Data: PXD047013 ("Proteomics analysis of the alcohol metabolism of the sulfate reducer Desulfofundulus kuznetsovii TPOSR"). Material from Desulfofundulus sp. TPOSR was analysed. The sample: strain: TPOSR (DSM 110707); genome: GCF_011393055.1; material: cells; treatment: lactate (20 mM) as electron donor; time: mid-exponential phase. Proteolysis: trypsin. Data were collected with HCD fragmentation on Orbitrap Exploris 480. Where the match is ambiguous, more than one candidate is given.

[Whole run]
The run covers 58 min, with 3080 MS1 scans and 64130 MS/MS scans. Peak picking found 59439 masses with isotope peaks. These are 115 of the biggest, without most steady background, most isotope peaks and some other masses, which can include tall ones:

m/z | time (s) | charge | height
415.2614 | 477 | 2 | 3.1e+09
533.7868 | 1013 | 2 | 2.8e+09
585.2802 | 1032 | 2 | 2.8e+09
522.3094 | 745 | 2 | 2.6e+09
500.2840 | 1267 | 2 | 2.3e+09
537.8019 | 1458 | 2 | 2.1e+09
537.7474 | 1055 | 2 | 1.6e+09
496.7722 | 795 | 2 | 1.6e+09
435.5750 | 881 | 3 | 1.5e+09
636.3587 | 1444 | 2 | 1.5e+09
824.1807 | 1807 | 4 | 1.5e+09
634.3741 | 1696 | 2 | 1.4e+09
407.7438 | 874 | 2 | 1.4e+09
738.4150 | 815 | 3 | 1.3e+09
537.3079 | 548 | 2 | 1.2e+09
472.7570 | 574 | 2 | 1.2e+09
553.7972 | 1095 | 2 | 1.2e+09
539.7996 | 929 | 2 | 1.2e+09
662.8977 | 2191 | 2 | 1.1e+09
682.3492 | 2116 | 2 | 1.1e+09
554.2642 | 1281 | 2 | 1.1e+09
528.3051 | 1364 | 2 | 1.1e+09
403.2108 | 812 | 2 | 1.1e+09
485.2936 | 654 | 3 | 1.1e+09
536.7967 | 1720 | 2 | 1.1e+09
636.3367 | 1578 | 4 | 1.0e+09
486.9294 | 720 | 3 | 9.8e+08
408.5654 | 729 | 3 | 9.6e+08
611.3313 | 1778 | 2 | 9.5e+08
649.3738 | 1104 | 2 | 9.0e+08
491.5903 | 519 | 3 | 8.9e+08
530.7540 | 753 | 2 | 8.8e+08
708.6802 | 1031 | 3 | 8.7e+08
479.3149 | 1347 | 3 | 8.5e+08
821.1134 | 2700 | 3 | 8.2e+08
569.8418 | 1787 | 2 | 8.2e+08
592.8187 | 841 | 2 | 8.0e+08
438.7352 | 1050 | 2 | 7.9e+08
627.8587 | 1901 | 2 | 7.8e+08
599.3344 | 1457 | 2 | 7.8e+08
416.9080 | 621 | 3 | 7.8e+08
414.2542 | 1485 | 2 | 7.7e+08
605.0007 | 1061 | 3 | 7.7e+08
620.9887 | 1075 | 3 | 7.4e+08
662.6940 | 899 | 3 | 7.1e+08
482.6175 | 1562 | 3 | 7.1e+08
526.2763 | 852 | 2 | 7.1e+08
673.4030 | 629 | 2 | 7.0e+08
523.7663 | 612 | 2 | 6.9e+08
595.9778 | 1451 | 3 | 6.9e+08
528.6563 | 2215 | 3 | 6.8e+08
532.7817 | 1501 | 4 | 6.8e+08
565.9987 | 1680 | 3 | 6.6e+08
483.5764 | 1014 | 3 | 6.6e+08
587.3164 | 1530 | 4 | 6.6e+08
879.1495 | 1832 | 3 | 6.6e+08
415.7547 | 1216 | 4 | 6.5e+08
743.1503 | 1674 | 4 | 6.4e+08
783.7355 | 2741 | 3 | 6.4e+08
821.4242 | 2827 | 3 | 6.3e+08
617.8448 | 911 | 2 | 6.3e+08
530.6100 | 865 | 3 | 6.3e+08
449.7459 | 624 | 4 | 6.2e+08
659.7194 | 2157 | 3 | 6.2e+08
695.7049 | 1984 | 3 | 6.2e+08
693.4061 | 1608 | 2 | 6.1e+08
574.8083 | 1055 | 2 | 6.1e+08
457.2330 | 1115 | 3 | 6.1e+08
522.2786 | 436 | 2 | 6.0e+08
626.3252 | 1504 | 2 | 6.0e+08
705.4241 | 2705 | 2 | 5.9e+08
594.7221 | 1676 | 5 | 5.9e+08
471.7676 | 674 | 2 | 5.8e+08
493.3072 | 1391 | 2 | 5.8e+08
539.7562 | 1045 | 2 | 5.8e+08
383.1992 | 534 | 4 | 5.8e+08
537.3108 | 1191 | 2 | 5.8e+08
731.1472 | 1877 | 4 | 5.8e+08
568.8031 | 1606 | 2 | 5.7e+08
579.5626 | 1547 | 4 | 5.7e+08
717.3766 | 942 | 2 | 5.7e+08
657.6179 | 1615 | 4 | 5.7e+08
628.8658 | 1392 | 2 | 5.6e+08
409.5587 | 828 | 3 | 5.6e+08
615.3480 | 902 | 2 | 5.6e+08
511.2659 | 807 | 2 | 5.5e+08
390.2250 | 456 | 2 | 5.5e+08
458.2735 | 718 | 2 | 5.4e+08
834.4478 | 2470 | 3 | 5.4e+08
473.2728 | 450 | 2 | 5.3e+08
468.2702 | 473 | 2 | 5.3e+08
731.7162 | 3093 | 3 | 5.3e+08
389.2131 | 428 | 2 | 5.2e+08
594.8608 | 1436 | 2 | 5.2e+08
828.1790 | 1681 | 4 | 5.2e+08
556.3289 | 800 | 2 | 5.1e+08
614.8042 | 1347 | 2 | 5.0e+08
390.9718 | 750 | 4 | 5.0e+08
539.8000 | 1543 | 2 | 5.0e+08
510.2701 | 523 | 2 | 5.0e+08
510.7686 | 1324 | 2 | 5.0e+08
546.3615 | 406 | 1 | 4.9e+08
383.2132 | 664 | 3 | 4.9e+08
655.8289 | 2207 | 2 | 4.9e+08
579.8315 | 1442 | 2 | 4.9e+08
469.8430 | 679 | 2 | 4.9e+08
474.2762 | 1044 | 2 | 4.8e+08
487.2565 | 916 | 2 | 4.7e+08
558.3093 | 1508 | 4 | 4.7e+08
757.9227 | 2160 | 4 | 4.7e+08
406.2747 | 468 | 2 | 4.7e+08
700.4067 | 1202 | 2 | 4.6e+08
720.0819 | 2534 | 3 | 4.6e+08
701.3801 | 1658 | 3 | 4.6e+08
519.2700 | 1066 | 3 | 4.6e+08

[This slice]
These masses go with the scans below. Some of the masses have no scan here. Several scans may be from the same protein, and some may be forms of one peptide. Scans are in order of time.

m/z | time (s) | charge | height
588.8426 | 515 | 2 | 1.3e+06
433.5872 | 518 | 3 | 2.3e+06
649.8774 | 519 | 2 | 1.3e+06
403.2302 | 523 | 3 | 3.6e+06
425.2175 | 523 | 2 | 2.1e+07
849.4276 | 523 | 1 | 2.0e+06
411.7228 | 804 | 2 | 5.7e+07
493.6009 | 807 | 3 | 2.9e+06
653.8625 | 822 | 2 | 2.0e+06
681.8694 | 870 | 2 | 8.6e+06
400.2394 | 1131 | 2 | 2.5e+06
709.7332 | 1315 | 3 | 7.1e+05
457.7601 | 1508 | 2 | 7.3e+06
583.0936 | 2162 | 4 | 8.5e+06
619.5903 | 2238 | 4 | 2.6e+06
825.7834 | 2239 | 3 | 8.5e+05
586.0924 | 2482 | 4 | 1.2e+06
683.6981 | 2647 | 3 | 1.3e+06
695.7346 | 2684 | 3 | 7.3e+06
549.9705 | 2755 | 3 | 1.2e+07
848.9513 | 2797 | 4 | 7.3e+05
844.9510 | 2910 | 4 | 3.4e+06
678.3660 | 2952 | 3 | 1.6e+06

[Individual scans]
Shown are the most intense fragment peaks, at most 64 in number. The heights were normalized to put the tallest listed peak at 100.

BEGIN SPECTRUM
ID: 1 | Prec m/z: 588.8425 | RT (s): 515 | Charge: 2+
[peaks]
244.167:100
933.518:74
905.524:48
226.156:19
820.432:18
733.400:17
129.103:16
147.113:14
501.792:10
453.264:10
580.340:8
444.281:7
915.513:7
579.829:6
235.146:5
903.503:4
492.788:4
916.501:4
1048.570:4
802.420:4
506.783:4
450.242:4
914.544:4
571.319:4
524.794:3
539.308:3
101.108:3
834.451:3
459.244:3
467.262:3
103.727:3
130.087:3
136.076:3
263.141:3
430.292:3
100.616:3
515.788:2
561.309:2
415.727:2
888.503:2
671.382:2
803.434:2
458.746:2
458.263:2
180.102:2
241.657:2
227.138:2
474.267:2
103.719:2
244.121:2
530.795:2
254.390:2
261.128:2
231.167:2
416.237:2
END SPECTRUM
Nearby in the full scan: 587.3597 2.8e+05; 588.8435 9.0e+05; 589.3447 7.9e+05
Top candidate: VYARKDSIPK, 99%
Peak identities:
m/z 101.108: Imm-K
m/z 129.103: y1-H2O
m/z 130.087: y1-NH3
m/z 136.076: Imm-Y
m/z 147.113: y1
m/z 226.156: y2-H2O
m/z 227.138: y2-NH3
m/z 235.146: a2
m/z 244.167: y2
m/z 263.141: b2
m/z 444.281: y4
m/z 458.746: b8-NH3++
m/z 467.262: b8++
m/z 506.783: b9-H2O++
m/z 515.788: b9++
m/z 530.795: y9-NH3++
m/z 539.308: y9++
m/z 733.400: b6
m/z 802.420: b7-H2O
m/z 820.432: b7
m/z 905.524: a8
m/z 914.544: y8
m/z 915.513: b8-H2O
m/z 933.518: b8

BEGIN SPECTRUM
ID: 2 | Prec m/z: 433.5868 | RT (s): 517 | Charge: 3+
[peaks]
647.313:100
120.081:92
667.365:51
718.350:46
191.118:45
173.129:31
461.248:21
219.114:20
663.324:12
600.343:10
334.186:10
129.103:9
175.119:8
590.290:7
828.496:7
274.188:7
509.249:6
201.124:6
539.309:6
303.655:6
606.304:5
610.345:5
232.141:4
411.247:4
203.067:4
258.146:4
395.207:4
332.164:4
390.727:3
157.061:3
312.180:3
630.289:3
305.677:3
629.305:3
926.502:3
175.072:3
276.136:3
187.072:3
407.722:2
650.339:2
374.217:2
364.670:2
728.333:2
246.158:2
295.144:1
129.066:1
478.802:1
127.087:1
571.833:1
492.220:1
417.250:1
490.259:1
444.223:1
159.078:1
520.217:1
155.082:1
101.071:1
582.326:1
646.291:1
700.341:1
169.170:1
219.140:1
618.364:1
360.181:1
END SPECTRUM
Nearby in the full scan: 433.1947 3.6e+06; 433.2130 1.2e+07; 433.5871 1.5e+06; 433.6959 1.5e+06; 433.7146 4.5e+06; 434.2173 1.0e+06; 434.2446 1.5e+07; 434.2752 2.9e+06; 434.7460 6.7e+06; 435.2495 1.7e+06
Top candidate: VGGEKPIKTDVR, 90%
Peak identities:
m/z 129.103: a2
m/z 175.119: y1
m/z 274.188: y2
m/z 478.802: y8++
m/z 490.259: y4
m/z 571.833: y10++
m/z 600.343: y11++
m/z 618.364: y5
m/z 828.496: y7
Probably mixed in: SDGPNYGR (2+), giving b2 203.067, y2 232.141, y3 395.207, y4 509.249, y5 606.304, y6 663.324

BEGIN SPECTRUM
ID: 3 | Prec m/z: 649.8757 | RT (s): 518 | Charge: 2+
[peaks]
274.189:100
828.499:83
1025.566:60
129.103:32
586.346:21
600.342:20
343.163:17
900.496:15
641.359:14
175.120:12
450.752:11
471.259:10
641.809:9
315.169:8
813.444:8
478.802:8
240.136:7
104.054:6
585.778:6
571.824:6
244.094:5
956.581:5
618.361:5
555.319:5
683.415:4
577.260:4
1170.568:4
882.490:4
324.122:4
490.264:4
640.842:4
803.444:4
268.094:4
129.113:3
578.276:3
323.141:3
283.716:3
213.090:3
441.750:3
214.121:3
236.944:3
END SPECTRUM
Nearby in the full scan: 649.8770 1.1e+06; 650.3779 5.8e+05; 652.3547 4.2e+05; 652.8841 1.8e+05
Same neutral mass as scan 2, in a different charge state and at about the same time. Shared peaks include that scan's y1, y2, y4, y5, y7, y8++ and y11++.
Top candidate: VGGEKPIKTDVR, 99%
Peak identities:
m/z 129.103: a2
m/z 129.113: Imm-R
m/z 175.120: y1
m/z 214.121: b3
m/z 244.094: GGE internal
m/z 274.189: y2
m/z 315.169: a4
m/z 343.163: b4
m/z 471.259: b5
m/z 478.802: y8++
m/z 490.264: y4
m/z 555.319: PIKTD internal
m/z 600.342: y11++
m/z 618.361: y5
m/z 641.359: precursor-NH3++
m/z 828.499: y7
m/z 1025.566: b10

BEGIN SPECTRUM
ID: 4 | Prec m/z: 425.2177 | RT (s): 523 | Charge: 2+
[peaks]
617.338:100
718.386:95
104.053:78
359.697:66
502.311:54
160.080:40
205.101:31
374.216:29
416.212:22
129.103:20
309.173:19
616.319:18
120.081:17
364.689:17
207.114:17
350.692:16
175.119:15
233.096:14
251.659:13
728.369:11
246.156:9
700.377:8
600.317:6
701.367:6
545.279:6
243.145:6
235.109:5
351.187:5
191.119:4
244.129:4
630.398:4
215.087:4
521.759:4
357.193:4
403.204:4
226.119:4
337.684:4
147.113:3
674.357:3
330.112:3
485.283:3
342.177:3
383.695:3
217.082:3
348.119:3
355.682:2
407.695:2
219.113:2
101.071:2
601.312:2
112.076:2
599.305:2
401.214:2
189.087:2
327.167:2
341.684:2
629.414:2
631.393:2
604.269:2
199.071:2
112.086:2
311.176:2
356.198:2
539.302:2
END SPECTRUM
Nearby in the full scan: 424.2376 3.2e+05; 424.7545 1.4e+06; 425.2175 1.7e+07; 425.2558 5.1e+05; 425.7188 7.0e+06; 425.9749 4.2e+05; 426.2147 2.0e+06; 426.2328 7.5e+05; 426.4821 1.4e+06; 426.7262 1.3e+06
Top candidate: MTDKQAR, 99%
Peak identities:
m/z 101.071: Imm-Q
m/z 104.053: Imm-M
m/z 112.086: Imm-R-NH3
m/z 175.119: y1
m/z 189.087: TD-CO internal
m/z 199.071: TD-H2O internal
m/z 205.101: a2
m/z 215.087: b2-H2O
m/z 217.082: TD internal
m/z 233.096: b2
m/z 243.145: y4-NH3++
m/z 244.129: DK internal
m/z 246.156: y2
m/z 251.659: y4++
m/z 309.173: y5++
m/z 330.112: b3-H2O
m/z 348.119: b3
m/z 350.692: y6-H2O++
m/z 351.187: y6-NH3++
m/z 357.193: y3-NH3
m/z 359.697: y6++
m/z 374.216: y3
m/z 416.212: precursor-H2O++
m/z 485.283: y4-NH3
m/z 502.311: y4
m/z 600.317: y5-NH3
m/z 617.338: y5
m/z 700.377: y6-H2O
m/z 701.367: y6-NH3
m/z 718.386: y6

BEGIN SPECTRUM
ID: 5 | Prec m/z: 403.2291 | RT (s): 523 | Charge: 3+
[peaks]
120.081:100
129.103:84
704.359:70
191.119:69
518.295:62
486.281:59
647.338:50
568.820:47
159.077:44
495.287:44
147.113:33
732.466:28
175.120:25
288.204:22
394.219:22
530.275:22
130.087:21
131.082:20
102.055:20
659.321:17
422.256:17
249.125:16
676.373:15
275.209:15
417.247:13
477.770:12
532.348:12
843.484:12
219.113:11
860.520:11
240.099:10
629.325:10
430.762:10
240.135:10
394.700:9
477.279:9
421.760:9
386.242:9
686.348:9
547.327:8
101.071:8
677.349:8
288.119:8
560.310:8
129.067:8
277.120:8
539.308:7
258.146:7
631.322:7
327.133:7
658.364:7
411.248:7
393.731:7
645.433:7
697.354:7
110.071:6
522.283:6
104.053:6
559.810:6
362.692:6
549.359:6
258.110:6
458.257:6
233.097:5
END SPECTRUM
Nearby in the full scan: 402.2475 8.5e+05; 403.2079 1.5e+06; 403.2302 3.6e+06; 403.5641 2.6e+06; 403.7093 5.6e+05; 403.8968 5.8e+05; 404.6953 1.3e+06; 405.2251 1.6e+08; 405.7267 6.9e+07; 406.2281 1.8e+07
Top candidate: AFEQSIKEKK, 99%
Peak identities:
m/z 101.071: Imm-Q
m/z 102.055: Imm-E
m/z 120.081: Imm-F
m/z 129.103: y1-H2O
m/z 130.087: y1-NH3
m/z 147.113: y1
m/z 191.119: a2
m/z 219.113: b2
m/z 240.099: EQ-H2O internal
m/z 240.135: KE-H2O internal
m/z 249.125: FE-CO internal
m/z 258.110: EQ internal
m/z 258.146: KE internal
m/z 275.209: y2
m/z 277.120: FE internal
m/z 386.242: y3-H2O
m/z 421.760: y7-H2O++
m/z 422.256: y7-NH3++
m/z 430.762: y7++
m/z 486.281: y8-H2O++
m/z 495.287: y8++
m/z 522.283: b9-H2O++
m/z 532.348: y4
m/z 559.810: y9-H2O++
m/z 560.310: y9-NH3++
m/z 568.820: y9++
m/z 645.433: y5
m/z 732.466: y6
m/z 860.520: y7
Probably mixed in: TGETEIR (2+), giving b2 159.077, y1 175.120, b3 288.119, y2 288.204, y3 417.247, y4 518.295, y5 647.338, y6 704.359

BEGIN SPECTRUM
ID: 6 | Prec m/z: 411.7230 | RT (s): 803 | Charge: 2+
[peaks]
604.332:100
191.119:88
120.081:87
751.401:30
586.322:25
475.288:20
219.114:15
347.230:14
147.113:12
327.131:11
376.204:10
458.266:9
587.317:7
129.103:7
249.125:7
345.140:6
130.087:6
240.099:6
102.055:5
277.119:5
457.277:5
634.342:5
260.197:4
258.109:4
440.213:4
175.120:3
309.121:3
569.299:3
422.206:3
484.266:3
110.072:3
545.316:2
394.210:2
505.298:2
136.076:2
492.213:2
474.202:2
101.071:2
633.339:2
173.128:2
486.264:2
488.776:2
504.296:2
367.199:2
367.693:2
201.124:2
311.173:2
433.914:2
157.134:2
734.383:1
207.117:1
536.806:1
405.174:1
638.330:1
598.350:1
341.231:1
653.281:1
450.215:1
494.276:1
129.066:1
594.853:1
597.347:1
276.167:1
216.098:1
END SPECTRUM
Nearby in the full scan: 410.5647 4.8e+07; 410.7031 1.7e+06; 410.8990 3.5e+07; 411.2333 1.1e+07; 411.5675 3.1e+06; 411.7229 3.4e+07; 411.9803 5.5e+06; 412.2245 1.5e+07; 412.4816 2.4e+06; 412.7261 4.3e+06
Compared with scan 5, the neutral mass is about 385.23 Da lighter. Shared peaks include that scan's b2 and y1. Moved by the same mass, divided by the ion's charge: that scan's y5 to 260.197 (y2 here), y6 to 347.230 (y3 here), y7 to 475.288 (y4 here), y9++ to 376.204 (y6++ here).
Top candidate: AFEQSIK, 99%
Peak identities:
m/z 101.071: Imm-Q
m/z 102.055: Imm-E
m/z 120.081: Imm-F
m/z 129.103: y1-H2O
m/z 130.087: y1-NH3
m/z 147.113: y1
m/z 173.128: SI-CO internal
m/z 191.119: a2
m/z 201.124: SI internal
m/z 216.098: QS internal
m/z 219.114: b2
m/z 240.099: EQ-H2O internal
m/z 249.125: FE-CO internal
m/z 258.109: EQ internal
m/z 260.197: y2
m/z 277.119: FE internal
m/z 327.131: EQS-H2O internal
m/z 345.140: EQS internal
m/z 347.230: y3
m/z 367.199: y6-H2O++
m/z 367.693: y6-NH3++
m/z 376.204: y6++
m/z 457.277: y4-H2O
m/z 458.266: y4-NH3
m/z 475.288: y4
m/z 492.213: FEQS internal
m/z 586.322: y5-H2O
m/z 604.332: y5
m/z 751.401: y6
Probably mixed in: RLAYEIAHTR (3+), giving y1 175.120, y2 276.167, b3 341.231, y4 484.266, b4 504.296, y5 597.347, b5 633.339

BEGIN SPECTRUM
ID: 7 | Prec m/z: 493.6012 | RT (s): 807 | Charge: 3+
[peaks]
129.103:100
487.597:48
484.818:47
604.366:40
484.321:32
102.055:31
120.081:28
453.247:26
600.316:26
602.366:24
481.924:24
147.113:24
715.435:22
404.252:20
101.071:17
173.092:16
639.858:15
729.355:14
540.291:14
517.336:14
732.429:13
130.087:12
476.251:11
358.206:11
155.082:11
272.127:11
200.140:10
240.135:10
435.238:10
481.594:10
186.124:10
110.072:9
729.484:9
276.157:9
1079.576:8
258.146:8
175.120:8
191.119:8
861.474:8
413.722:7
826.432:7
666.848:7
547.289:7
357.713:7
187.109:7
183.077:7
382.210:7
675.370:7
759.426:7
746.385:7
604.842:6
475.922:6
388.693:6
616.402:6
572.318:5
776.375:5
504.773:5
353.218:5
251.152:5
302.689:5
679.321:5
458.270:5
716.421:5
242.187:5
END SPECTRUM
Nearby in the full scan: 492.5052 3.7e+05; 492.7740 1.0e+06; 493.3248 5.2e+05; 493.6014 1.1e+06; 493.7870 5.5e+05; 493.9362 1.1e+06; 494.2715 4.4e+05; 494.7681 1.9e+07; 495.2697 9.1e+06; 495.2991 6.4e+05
Top candidate: EAAKAFEQSIKEK, 99%
Peak identities:
m/z 101.071: Imm-Q
m/z 102.055: a1
m/z 120.081: Imm-F
m/z 129.103: y1-H2O
m/z 130.087: y1-NH3
m/z 147.113: y1
m/z 173.092: a2
m/z 183.077: b2-H2O
m/z 200.140: AK internal
m/z 242.187: IK internal
m/z 258.146: y2-H2O
m/z 272.127: b3
m/z 276.157: y2
m/z 302.689: y5++
m/z 357.713: y6-H2O++
m/z 358.206: y6-NH3++
m/z 382.210: b4-H2O
m/z 404.252: y3
m/z 453.247: b5-H2O
m/z 476.251: KAFE internal
m/z 487.597: precursor-H2O+++
m/z 504.773: y8++
m/z 517.336: y4
m/z 540.291: y9++
m/z 600.316: b6-H2O
m/z 604.366: y5
m/z 639.858: y11++
m/z 666.848: b12++
m/z 675.370: y12++
m/z 729.355: b7-H2O
m/z 732.429: y6
m/z 861.474: y7
m/z 1079.576: y9

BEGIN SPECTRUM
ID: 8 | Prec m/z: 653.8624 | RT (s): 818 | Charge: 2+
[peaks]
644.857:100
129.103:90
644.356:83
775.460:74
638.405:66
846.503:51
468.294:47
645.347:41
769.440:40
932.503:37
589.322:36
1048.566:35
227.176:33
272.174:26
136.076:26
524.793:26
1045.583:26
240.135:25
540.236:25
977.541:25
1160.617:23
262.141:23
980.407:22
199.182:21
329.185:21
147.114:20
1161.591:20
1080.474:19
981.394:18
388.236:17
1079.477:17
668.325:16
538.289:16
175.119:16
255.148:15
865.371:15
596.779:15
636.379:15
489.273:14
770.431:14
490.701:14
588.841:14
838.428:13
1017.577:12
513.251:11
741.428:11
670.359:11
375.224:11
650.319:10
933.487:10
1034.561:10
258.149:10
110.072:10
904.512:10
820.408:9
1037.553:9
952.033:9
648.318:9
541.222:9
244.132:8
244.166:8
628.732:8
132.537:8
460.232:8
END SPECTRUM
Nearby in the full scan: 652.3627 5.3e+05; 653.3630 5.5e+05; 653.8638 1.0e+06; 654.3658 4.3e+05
Top candidate: IRNANTVYLDK, 99%
Peak identities:
m/z 129.103: y1-H2O
m/z 136.076: Imm-Y
m/z 147.114: y1
m/z 244.132: y2-H2O
m/z 262.141: y2
m/z 375.224: y3
m/z 538.289: y4
m/z 644.857: precursor-H2O++
m/z 645.347: precursor-NH3++
m/z 670.359: b6
m/z 769.440: b7
m/z 932.503: b8
m/z 1045.583: b9
m/z 1160.617: b10

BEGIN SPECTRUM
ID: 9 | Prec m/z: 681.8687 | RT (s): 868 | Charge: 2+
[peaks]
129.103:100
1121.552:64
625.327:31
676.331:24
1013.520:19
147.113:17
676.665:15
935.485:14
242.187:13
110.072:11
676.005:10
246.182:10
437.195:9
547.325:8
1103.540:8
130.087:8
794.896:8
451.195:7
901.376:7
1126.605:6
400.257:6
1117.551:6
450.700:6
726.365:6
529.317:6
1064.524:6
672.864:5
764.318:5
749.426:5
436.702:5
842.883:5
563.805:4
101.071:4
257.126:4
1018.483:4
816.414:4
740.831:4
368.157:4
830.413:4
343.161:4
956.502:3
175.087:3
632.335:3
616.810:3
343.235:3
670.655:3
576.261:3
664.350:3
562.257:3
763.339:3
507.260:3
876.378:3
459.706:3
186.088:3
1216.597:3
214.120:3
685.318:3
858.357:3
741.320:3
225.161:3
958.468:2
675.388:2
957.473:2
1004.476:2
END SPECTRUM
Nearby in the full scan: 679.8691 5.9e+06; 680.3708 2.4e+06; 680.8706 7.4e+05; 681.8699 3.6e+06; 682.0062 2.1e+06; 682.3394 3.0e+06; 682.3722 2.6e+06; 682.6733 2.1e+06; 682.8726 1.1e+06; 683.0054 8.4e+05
Top candidate: unknown

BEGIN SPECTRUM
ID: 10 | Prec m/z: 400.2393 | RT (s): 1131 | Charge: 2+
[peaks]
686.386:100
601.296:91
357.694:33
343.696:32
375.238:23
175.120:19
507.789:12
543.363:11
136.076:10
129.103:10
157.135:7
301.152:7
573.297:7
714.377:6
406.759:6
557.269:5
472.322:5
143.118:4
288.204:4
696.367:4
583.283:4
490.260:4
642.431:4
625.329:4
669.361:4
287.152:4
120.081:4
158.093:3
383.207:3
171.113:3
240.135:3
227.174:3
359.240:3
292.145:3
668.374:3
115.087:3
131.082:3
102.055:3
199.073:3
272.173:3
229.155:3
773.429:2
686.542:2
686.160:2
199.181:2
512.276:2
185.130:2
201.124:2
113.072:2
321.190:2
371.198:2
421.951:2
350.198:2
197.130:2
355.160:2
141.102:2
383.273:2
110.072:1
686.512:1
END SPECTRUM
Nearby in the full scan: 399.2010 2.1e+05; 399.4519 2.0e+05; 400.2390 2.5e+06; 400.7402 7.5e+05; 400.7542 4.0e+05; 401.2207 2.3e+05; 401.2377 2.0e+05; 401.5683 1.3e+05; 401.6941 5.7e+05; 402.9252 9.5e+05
Top candidate: LLT(-18.01)DSIR, 90%
Peak identities:
m/z 158.093: y1-NH3
m/z 175.120: y1
m/z 197.130: LT(-18.01) internal
m/z 199.073: T(-18.01)D internal
m/z 199.181: a2
m/z 201.124: SI internal
m/z 227.174: b2
m/z 287.152: y5++
m/z 288.204: y2
m/z 343.696: y6++
m/z 375.238: y3
m/z 490.260: y4
m/z 512.276: b5
m/z 573.297: y5
m/z 668.374: y6-H2O
m/z 669.361: y6-NH3
m/z 686.386: y6

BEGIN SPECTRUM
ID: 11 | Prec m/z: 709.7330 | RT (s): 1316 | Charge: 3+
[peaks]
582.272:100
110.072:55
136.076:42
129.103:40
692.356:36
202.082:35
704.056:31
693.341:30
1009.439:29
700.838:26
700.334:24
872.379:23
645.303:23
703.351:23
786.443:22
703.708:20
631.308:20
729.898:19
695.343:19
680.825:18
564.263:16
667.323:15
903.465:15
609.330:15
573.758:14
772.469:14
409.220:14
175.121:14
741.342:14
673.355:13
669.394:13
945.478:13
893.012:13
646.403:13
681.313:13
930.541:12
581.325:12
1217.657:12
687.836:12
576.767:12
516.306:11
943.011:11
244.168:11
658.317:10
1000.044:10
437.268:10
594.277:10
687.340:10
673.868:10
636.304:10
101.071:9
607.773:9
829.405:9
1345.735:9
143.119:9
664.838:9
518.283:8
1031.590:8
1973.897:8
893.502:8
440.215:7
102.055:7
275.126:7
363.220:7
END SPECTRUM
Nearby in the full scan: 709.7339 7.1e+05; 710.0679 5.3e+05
Top candidate: KDVNVLIQGETGTGKEVLAR, 99%
Peak identities:
m/z 101.071: Imm-Q
m/z 102.055: Imm-E
m/z 175.121: y1
m/z 437.268: y8++
m/z 440.215: b4-NH3
m/z 516.306: y10++
m/z 609.330: y12++
m/z 664.838: y13-NH3++
m/z 669.394: b6
m/z 673.355: y13++
m/z 704.056: precursor-NH3+++
m/z 729.898: y14++
m/z 772.469: y7
m/z 786.443: y15++
m/z 893.012: y17++
m/z 893.502: b8-NH3
m/z 930.541: y9
m/z 1000.044: y19++
m/z 1031.590: y10
m/z 1217.657: y12

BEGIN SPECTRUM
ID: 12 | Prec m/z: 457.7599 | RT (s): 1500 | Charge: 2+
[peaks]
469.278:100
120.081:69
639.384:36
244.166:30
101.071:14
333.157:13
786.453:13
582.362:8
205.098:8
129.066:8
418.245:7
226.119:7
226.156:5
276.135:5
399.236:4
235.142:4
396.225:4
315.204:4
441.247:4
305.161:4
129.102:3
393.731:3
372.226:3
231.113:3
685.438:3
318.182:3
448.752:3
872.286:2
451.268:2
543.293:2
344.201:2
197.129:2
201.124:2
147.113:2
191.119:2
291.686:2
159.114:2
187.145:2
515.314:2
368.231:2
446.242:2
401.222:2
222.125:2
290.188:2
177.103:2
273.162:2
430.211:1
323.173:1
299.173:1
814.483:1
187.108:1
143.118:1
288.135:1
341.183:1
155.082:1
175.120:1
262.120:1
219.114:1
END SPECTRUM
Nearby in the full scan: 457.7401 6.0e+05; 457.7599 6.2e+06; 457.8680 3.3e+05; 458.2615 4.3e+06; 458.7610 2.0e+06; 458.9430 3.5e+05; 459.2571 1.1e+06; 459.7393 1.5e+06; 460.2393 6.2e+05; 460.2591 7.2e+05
Top candidate: GAFGIPGAPK, 99%
Peak identities:
m/z 101.071: a2
m/z 120.081: Imm-F
m/z 129.066: b2
m/z 129.102: y1-H2O
m/z 147.113: y1
m/z 155.082: PG internal
m/z 177.103: FG-CO internal
m/z 191.119: AF-CO internal
m/z 205.098: FG internal
m/z 219.114: AF internal
m/z 226.119: PGA internal
m/z 226.156: y2-H2O
m/z 235.142: y5++
m/z 244.166: y2
m/z 276.135: b3
m/z 291.686: y6++
m/z 305.161: a4
m/z 315.204: y3
m/z 318.182: FGI internal
m/z 323.173: PGAP internal
m/z 333.157: b4
m/z 372.226: y4
m/z 393.731: y8++
m/z 418.245: a5
m/z 446.242: b5
m/z 448.752: precursor-H2O++
m/z 469.278: y5
m/z 543.293: b6
m/z 582.362: y6
m/z 639.384: y7
m/z 786.453: y8

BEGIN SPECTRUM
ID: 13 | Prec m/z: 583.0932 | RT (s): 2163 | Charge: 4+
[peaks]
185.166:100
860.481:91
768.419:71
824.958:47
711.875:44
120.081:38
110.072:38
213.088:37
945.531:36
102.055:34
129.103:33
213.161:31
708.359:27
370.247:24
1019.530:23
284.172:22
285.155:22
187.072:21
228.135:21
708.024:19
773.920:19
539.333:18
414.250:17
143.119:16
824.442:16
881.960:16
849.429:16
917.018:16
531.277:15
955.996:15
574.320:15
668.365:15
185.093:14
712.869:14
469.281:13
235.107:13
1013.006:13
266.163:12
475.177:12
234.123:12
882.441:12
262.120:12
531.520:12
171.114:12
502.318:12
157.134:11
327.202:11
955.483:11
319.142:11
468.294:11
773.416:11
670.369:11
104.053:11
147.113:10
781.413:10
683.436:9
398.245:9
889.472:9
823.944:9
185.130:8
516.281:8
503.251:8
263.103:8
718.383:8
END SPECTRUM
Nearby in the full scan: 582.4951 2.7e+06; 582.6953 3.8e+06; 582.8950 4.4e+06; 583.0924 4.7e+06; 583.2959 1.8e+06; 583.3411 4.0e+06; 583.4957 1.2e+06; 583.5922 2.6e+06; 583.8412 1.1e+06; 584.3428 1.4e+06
Top candidate: VLGGLGIAILSTSKGIMTDKQAR, 90%
Peak identities:
m/z 104.053: Imm-M
m/z 143.119: LG-CO internal
m/z 157.134: IA-CO internal
m/z 171.114: LG internal
m/z 185.130: IA internal
m/z 185.166: a2
m/z 213.161: b2
m/z 228.135: LGG internal
m/z 285.155: GGLG internal
m/z 327.202: b4
m/z 502.318: y4
m/z 574.320: y10++
m/z 668.365: y12++
m/z 711.875: y13++
m/z 718.383: y6
m/z 768.419: y14++
m/z 824.958: y15++
m/z 849.429: y7
m/z 860.481: y16++
m/z 917.018: y17++
m/z 945.531: y18++
m/z 1019.530: y9

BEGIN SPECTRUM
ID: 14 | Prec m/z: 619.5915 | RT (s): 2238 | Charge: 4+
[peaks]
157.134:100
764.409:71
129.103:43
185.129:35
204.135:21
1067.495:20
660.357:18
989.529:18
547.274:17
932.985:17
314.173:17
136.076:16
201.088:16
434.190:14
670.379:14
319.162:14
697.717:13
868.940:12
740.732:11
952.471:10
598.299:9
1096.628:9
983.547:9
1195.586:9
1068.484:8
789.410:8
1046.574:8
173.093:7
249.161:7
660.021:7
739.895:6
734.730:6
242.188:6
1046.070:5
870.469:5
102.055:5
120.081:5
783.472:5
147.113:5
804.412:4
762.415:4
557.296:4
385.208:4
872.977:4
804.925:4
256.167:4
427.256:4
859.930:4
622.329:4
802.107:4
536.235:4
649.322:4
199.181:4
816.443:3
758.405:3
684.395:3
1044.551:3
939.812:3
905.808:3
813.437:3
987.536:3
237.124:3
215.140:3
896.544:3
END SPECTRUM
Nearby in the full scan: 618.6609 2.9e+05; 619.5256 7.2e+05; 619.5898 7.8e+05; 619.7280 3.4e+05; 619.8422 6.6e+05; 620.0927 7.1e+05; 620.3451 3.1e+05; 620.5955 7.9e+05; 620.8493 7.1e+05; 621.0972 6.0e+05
Top candidate: no reliable match

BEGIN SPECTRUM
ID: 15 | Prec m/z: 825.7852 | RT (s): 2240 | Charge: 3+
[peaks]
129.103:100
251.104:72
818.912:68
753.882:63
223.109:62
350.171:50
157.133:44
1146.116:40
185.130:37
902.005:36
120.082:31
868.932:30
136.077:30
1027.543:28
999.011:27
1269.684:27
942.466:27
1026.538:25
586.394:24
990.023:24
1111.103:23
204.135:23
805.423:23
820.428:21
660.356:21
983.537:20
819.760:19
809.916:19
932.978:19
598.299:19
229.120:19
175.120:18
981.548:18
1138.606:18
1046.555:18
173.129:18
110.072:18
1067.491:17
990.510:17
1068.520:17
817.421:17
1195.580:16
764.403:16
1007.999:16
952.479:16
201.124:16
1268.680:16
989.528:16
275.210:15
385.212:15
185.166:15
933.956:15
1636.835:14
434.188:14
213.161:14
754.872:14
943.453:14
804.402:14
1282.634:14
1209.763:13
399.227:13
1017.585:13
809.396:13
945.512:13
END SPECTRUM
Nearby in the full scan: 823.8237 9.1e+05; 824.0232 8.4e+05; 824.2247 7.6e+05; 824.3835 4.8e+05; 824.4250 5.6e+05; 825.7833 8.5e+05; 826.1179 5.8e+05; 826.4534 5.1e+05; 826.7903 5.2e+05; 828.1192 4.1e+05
Top candidate: no reliable match

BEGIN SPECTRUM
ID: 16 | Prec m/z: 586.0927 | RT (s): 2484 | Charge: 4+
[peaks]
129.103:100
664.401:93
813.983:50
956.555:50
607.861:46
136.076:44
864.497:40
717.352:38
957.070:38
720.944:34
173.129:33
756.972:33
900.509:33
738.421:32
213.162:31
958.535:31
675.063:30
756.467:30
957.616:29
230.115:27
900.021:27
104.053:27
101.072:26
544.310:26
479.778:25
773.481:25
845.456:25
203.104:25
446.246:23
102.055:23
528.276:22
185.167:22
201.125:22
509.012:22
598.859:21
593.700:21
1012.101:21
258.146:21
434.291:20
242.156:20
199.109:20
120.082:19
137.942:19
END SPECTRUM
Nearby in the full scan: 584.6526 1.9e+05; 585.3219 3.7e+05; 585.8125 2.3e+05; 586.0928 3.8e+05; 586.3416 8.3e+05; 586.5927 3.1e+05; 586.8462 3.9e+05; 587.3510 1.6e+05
Top candidate: ISTQLATDALLEQAIKEIKQK, 99%
Peak identities:
m/z 101.072: Imm-Q
m/z 102.055: Imm-E
m/z 129.103: y1-H2O
m/z 173.129: a2
m/z 201.125: b2
m/z 258.146: y2-NH3
m/z 598.859: y10-H2O++
m/z 607.861: y10++
m/z 664.401: y11++
m/z 720.944: y12++
m/z 756.467: y13++
m/z 756.972: y13++ 13C
m/z 773.481: y6
m/z 813.983: y14++
m/z 864.497: y15++
m/z 900.021: y16++
m/z 956.555: y17++
m/z 957.616: y8

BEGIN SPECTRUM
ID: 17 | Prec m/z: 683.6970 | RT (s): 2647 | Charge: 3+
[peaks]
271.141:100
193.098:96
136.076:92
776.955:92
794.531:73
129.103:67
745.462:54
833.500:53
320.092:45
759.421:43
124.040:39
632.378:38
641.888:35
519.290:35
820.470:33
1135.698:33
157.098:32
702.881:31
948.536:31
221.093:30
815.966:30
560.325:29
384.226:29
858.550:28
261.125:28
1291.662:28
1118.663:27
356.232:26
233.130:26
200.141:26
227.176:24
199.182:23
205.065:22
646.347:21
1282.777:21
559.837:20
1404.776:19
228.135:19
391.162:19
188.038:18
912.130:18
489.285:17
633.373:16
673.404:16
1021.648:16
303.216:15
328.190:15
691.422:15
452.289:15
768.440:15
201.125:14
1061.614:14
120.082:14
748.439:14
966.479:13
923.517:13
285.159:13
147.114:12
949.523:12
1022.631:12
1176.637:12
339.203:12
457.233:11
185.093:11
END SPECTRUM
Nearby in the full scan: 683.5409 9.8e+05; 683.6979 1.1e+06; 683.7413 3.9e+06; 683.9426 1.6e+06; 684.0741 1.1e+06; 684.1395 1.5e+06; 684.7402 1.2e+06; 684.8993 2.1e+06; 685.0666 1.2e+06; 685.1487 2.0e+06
Top candidate: GM(+15.99)DVLLIDDIQFLAGKER, 99%
Peak identities:
m/z 120.082: Imm-F
m/z 205.065: b2
m/z 320.092: b3
m/z 328.190: DVL internal
m/z 457.233: LIDD internal
m/z 489.285: y4
m/z 560.325: y5
m/z 646.347: y11++
m/z 673.404: y6
m/z 702.881: y12++
m/z 759.421: y13++
m/z 815.966: y14++
m/z 820.470: y7
m/z 948.536: y8
m/z 1061.614: y9
m/z 1176.637: y10
m/z 1291.662: y11
m/z 1404.776: y12

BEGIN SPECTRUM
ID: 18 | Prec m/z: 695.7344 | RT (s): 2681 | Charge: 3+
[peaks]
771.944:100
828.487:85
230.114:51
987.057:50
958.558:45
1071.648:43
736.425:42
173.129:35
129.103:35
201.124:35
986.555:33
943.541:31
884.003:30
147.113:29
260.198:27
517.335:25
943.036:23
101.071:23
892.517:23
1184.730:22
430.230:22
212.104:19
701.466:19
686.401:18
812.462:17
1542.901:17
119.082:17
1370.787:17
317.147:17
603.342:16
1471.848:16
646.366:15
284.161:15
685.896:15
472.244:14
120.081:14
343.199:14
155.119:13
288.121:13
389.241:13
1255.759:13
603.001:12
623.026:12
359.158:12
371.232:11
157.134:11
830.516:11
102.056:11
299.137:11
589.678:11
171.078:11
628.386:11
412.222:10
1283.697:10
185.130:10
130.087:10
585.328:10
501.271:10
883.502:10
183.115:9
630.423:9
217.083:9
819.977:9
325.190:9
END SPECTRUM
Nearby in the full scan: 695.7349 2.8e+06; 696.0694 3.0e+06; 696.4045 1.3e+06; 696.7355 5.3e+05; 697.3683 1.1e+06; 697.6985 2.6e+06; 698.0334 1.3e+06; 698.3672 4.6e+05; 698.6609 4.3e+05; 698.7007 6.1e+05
Relative to scan 16, this peptide measures about 256.16 Da lighter. The peaks in common include that scan's b2. Moved by the same mass, divided by the ion's charge: scan 16's y8 to 701.466 (y6 here), y13++ to 628.386 (y11++ here), y14++ to 685.896 (y12++ here), y15++ to 736.425 (y13++ here), y16++ to 771.944 (y14++ here).
Top candidate: ISTQLATDALLEQAIKEIK, 99%
Peak identities:
m/z 101.071: Imm-Q
m/z 102.056: Imm-E
m/z 129.103: y1-H2O
m/z 130.087: y1-NH3
m/z 147.113: y1
m/z 157.134: LA-CO internal
m/z 173.129: a2
m/z 183.115: b2-H2O
m/z 185.130: LA internal
m/z 201.124: b2
m/z 212.104: TQ-H2O internal
m/z 217.083: TD internal
m/z 230.114: TQ internal
m/z 260.198: y2
m/z 284.161: b3-H2O
m/z 288.121: ATD internal
m/z 299.137: STQ-H2O internal
m/z 317.147: STQ internal
m/z 325.190: TQL-H2O internal
m/z 343.199: TQL internal
m/z 359.158: ATDA internal
m/z 371.232: y3-H2O
m/z 389.241: y3
m/z 412.222: b4-H2O
m/z 430.230: b4
m/z 517.335: y4
m/z 628.386: y11++
m/z 630.423: y5
m/z 685.896: y12++
m/z 686.401: y12++ 13C
m/z 701.466: y6
m/z 736.425: y13++
m/z 771.944: y14++
m/z 819.977: y15-NH3++
m/z 828.487: y15++
m/z 883.502: y16-H2O++
m/z 884.003: y16-NH3++
m/z 892.517: y16++
m/z 943.036: y17++
m/z 943.541: y17++ 13C
m/z 958.558: y8
m/z 986.555: y18++
m/z 987.057: y18++ 13C
m/z 1071.648: y9
m/z 1184.730: y10
m/z 1255.759: y11
m/z 1370.787: y12
m/z 1471.848: y13
m/z 1542.901: y14

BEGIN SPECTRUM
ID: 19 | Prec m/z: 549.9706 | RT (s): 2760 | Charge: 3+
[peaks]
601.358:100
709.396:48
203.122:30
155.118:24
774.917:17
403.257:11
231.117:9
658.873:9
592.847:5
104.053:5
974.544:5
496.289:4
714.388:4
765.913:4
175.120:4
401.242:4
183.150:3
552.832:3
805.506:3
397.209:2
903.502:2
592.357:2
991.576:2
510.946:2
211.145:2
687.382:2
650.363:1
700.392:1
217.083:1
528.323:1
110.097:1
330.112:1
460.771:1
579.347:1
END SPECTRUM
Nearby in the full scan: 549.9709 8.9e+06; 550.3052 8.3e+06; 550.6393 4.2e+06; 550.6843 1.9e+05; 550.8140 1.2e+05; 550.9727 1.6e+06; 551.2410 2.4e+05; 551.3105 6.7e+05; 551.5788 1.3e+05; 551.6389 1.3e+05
Top candidate: VMTDPIADFLTRIR, 99%
Peak identities:
m/z 104.053: Imm-M
m/z 175.120: y1
m/z 183.150: PI-CO internal
m/z 203.122: a2
m/z 211.145: PI internal
m/z 217.083: TD internal
m/z 231.117: b2
m/z 397.209: DPIA internal
m/z 403.257: y6++
m/z 460.771: y7++
m/z 496.289: y8++
m/z 528.323: y4-NH3
m/z 552.832: y9++
m/z 592.357: y10-H2O++
m/z 592.847: y10-NH3++
m/z 601.358: y10++
m/z 650.363: y11-NH3++
m/z 658.873: y11++
m/z 700.392: y12-H2O++
m/z 709.396: y12++
m/z 765.913: y13-H2O++
m/z 774.917: y13++
m/z 805.506: y6
m/z 903.502: y7-NH3
m/z 974.544: y8-NH3
m/z 991.576: y8

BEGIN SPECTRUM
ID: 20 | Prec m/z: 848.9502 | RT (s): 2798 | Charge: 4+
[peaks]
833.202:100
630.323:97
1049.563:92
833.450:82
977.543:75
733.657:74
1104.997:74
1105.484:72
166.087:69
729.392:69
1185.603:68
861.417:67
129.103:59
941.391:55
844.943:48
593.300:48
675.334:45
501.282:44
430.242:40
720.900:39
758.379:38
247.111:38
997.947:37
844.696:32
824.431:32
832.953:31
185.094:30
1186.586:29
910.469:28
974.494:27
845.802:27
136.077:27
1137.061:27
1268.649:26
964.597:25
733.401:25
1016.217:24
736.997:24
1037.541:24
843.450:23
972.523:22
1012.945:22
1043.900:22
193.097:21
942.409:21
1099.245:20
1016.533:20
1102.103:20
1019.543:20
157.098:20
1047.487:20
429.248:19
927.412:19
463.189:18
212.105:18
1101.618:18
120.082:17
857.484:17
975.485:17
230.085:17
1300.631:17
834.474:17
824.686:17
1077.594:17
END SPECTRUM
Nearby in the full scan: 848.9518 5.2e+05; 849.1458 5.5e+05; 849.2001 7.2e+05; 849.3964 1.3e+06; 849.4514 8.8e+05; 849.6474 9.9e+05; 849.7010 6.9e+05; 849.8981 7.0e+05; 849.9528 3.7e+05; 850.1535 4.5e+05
Top candidate: VM(+15.99)TDPIADFLTRIRNANTVYLDKVEAPASR, 90%
Peak identities:
m/z 120.082: Imm-F
m/z 136.077: Imm-Y
m/z 247.111: b2
m/z 429.248: y8++
m/z 430.242: y4
m/z 463.189: b4
m/z 501.282: y5
m/z 630.323: y6
m/z 729.392: y7
m/z 832.953: precursor-CH4SO++++
m/z 833.202: precursor-CH4SO++++ 13C
m/z 833.450: precursor-CH4SO++++ 13C2
m/z 844.696: precursor-NH3++++
m/z 844.943: precursor-NH3++++ 13C
m/z 857.484: y8
m/z 972.523: y9
m/z 977.543: y26+++
m/z 1049.563: y28+++
m/z 1268.649: b22++

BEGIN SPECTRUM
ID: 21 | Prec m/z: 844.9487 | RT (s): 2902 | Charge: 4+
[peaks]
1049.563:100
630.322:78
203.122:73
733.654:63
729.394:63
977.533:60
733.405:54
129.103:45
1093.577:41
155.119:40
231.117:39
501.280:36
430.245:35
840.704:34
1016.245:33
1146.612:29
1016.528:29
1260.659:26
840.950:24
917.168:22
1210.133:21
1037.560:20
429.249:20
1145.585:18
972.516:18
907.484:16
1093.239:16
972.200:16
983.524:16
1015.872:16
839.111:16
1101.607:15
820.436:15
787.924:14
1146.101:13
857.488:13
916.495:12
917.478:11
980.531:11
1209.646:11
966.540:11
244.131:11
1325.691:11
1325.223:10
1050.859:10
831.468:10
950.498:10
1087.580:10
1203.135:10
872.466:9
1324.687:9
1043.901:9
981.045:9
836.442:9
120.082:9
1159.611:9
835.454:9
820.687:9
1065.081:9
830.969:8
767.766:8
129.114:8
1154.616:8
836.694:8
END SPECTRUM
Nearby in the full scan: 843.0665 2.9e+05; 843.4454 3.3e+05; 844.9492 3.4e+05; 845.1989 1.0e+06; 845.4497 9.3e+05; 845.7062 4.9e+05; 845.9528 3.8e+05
Against scan 20, the neutral mass is about 16.01 Da lighter. The peaks in common include that scan's y5, y6, y7, y8, y8++, y9, y26+++ and y28+++. Moved by the same mass, divided by the ion's charge: that scan's b22++ to 1260.659.
Top candidate: VMTDPIADFLTRIRNANTVYLDKVEAPASR, 99%
Peak identities:
m/z 120.082: Imm-F
m/z 129.114: Imm-R
m/z 203.122: a2
m/z 231.117: b2
m/z 244.131: DK internal
m/z 429.249: y8++
m/z 430.245: y4
m/z 501.280: y5
m/z 630.322: y6
m/z 729.394: y7
m/z 840.704: precursor-NH3++++
m/z 840.950: precursor-NH3++++ 13C
m/z 857.488: y8
m/z 872.466: b15++
m/z 907.484: y24+++
m/z 916.495: b24+++
m/z 972.516: y9
m/z 977.533: y26+++
m/z 1015.872: y27+++
m/z 1049.563: y28+++
m/z 1065.081: b19++
m/z 1093.239: y29+++
m/z 1093.577: y29+++ 13C
m/z 1146.612: b20++
m/z 1203.135: b21++
m/z 1260.659: b22++
m/z 1324.687: b23++
m/z 1325.223: y23++

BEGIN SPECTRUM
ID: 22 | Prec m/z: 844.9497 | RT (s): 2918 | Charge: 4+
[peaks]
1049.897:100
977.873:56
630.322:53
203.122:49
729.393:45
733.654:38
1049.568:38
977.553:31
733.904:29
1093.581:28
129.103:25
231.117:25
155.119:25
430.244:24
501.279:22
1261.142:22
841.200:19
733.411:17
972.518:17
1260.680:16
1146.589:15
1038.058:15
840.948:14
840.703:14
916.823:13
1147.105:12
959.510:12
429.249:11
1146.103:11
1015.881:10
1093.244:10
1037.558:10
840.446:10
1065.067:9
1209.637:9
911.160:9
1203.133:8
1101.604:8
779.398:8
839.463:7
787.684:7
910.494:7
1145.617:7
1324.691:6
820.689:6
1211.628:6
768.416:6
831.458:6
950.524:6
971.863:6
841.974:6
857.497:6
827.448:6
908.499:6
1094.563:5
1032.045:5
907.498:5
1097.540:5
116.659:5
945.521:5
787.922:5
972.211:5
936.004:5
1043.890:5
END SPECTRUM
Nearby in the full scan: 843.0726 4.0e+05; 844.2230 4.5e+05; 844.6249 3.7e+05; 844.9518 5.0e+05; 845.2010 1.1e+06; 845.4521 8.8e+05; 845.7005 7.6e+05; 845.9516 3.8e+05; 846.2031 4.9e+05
The same precursor as scan 21 and at about the same time. Shared peaks include scan 21's y7, y8, y8++, y9, y24+++, y27+++, y28+++ and y29+++.
Top candidate: VMTDPIADFLTRIRNANTVYLDKVEAPASR, 90%
Peak identities:
m/z 203.122: a2
m/z 231.117: b2
m/z 429.249: y8++
m/z 430.244: y4
m/z 501.279: y5
m/z 630.322: y6
m/z 729.393: y7
m/z 840.446: precursor-H2O++++
m/z 840.703: precursor-NH3++++
m/z 840.948: precursor-NH3++++ 13C
m/z 841.200: precursor-NH3++++ 13C2
m/z 857.497: y8
m/z 907.498: y24+++
m/z 959.510: b25+++
m/z 972.518: y9
m/z 1015.881: y27+++
m/z 1049.568: y28+++
m/z 1049.897: y28+++ 13C
m/z 1065.067: b19++
m/z 1093.244: y29+++
m/z 1093.581: y29+++ 13C
m/z 1146.589: b20++
m/z 1203.133: b21++
m/z 1324.691: b23++

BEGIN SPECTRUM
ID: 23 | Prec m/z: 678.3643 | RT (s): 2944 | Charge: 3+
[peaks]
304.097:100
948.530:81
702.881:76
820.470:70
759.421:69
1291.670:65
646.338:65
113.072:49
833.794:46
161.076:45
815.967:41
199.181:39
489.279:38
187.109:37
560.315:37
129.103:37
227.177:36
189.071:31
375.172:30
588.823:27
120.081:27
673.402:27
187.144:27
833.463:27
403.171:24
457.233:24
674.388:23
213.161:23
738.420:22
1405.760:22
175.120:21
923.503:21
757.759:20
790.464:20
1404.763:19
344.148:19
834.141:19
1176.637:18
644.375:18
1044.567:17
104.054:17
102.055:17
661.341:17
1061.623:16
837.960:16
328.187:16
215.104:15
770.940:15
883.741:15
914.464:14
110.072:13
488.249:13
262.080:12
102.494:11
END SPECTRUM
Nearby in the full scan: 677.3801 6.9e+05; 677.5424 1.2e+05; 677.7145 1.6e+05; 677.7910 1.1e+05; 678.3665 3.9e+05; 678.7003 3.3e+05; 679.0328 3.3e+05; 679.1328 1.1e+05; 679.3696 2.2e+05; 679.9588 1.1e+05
Compared with scan 17, the neutral mass is about 16.00 Da lighter. The peaks in common include that scan's y9, y10, y11, y11++, y12, y12++, y13++ and y14++. Shifted by that mass: scan 17's b2 to 189.071, b3 to 304.097.
Top candidate: GMDVLLIDDIQFLAGKER, 99%
Peak identities:
m/z 102.055: Imm-E
m/z 104.054: Imm-M
m/z 120.081: Imm-F
m/z 161.076: a2
m/z 175.120: y1
m/z 187.109: DV-CO internal
m/z 189.071: b2
m/z 199.181: LL-CO internal
m/z 213.161: VL internal
m/z 215.104: DV internal
m/z 227.177: LL internal
m/z 304.097: b3
m/z 328.187: DVL internal
m/z 344.148: IDD internal
m/z 375.172: a4
m/z 403.171: b4
m/z 457.233: LIDD internal
m/z 489.279: y4
m/z 560.315: y5
m/z 588.823: y10++
m/z 646.338: y11++
m/z 673.402: y6
m/z 702.881: y12++
m/z 759.421: y13++
m/z 815.967: y14++
m/z 820.470: y7
m/z 948.530: y8
m/z 1061.623: y9
m/z 1176.637: y10
m/z 1291.670: y11
m/z 1404.763: y12
m/z 1405.760: y12 13C

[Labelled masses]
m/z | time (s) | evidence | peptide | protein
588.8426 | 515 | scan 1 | VYARKDSIPK | rpsH
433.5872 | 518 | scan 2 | VGGEKPIKTDVR | Stage 0 sporulation protein A homolog (A0A1M6EA75)
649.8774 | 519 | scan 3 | VGGEKPIKTDVR | Stage 0 sporulation protein A homolog (A0A1M6EA75)
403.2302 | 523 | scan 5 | AFEQSIKEKK | Probable membrane transporter protein (A0A1M6AHI6)
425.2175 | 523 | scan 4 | MTDKQAR | rpsH
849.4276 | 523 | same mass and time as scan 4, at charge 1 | MTDKQAR | rpsH
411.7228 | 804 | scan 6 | AFEQSIK | Probable membrane transporter protein (A0A1M6AHI6)
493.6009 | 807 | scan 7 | EAAKAFEQSIKEK | Probable membrane transporter protein (A0A1M6AHI6)
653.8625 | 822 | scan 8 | IRNANTVYLDK | rpsH
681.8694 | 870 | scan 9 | not assigned | -
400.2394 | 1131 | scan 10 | LLT(-18.01)DSIR | Probable membrane transporter protein (A0A1M6AHI6)
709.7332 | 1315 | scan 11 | KDVNVLIQGETGTGKEVLAR | Stage 0 sporulation protein A homolog (A0A1M6EA75)
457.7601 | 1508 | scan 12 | GAFGIPGAPK | Probable membrane transporter protein (A0A1M6AHI6)
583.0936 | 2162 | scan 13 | VLGGLGIAILSTSKGIMTDKQAR | rpsH
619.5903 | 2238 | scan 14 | not assigned | -
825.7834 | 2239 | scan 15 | not assigned | -
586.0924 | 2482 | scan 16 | ISTQLATDALLEQAIKEIKQK | dnaA
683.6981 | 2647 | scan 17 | GM(+15.99)DVLLIDDIQFLAGKER | dnaA
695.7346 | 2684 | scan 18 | ISTQLATDALLEQAIKEIK | dnaA
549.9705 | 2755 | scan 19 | VMTDPIADFLTRIR | rpsH
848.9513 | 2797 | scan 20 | VM(+15.99)TDPIADFLTRIRNANTVYLDKVEAPASR | rpsH
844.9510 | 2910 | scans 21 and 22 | VMTDPIADFLTRIRNANTVYLDKVEAPASR | rpsH
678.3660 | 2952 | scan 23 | GMDVLLIDDIQFLAGKER | dnaA

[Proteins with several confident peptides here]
- Scans 1, 4, 8, 13, 19, 20, 21 and 22: 6 peptides of Small ribosomal subunit protein uS8 (rpsH, A0A1M6G948, Desulfofundulus thermosubterraneus). These scans cover residues 2-31 and 87-119 of its 132 residues.
- Scans 2, 3 and 11: 2 peptides of Stage 0 sporulation protein A homolog (SAMN02745219_01164, A0A1M6EA75, Desulfofundulus thermosubterraneus). These scans cover residues 203-222 and 307-318 of its 553 residues.
- Scans 5, 6, 7, 10 and 12: 5 peptides of Probable membrane transporter protein (SAMN02745219_00146, A0A1M6AHI6, Desulfofundulus thermosubterraneus). These scans cover residues 76-85, 140-146 and 234-247 of its 403 residues.
- Scans 16, 17, 18 and 23: 3 peptides of Chromosomal replication initiator protein DnaA (dnaA, A0A1M6D235, Desulfofundulus thermosubterraneus). These scans cover residues 204-221 and 421-441 of its 446 residues.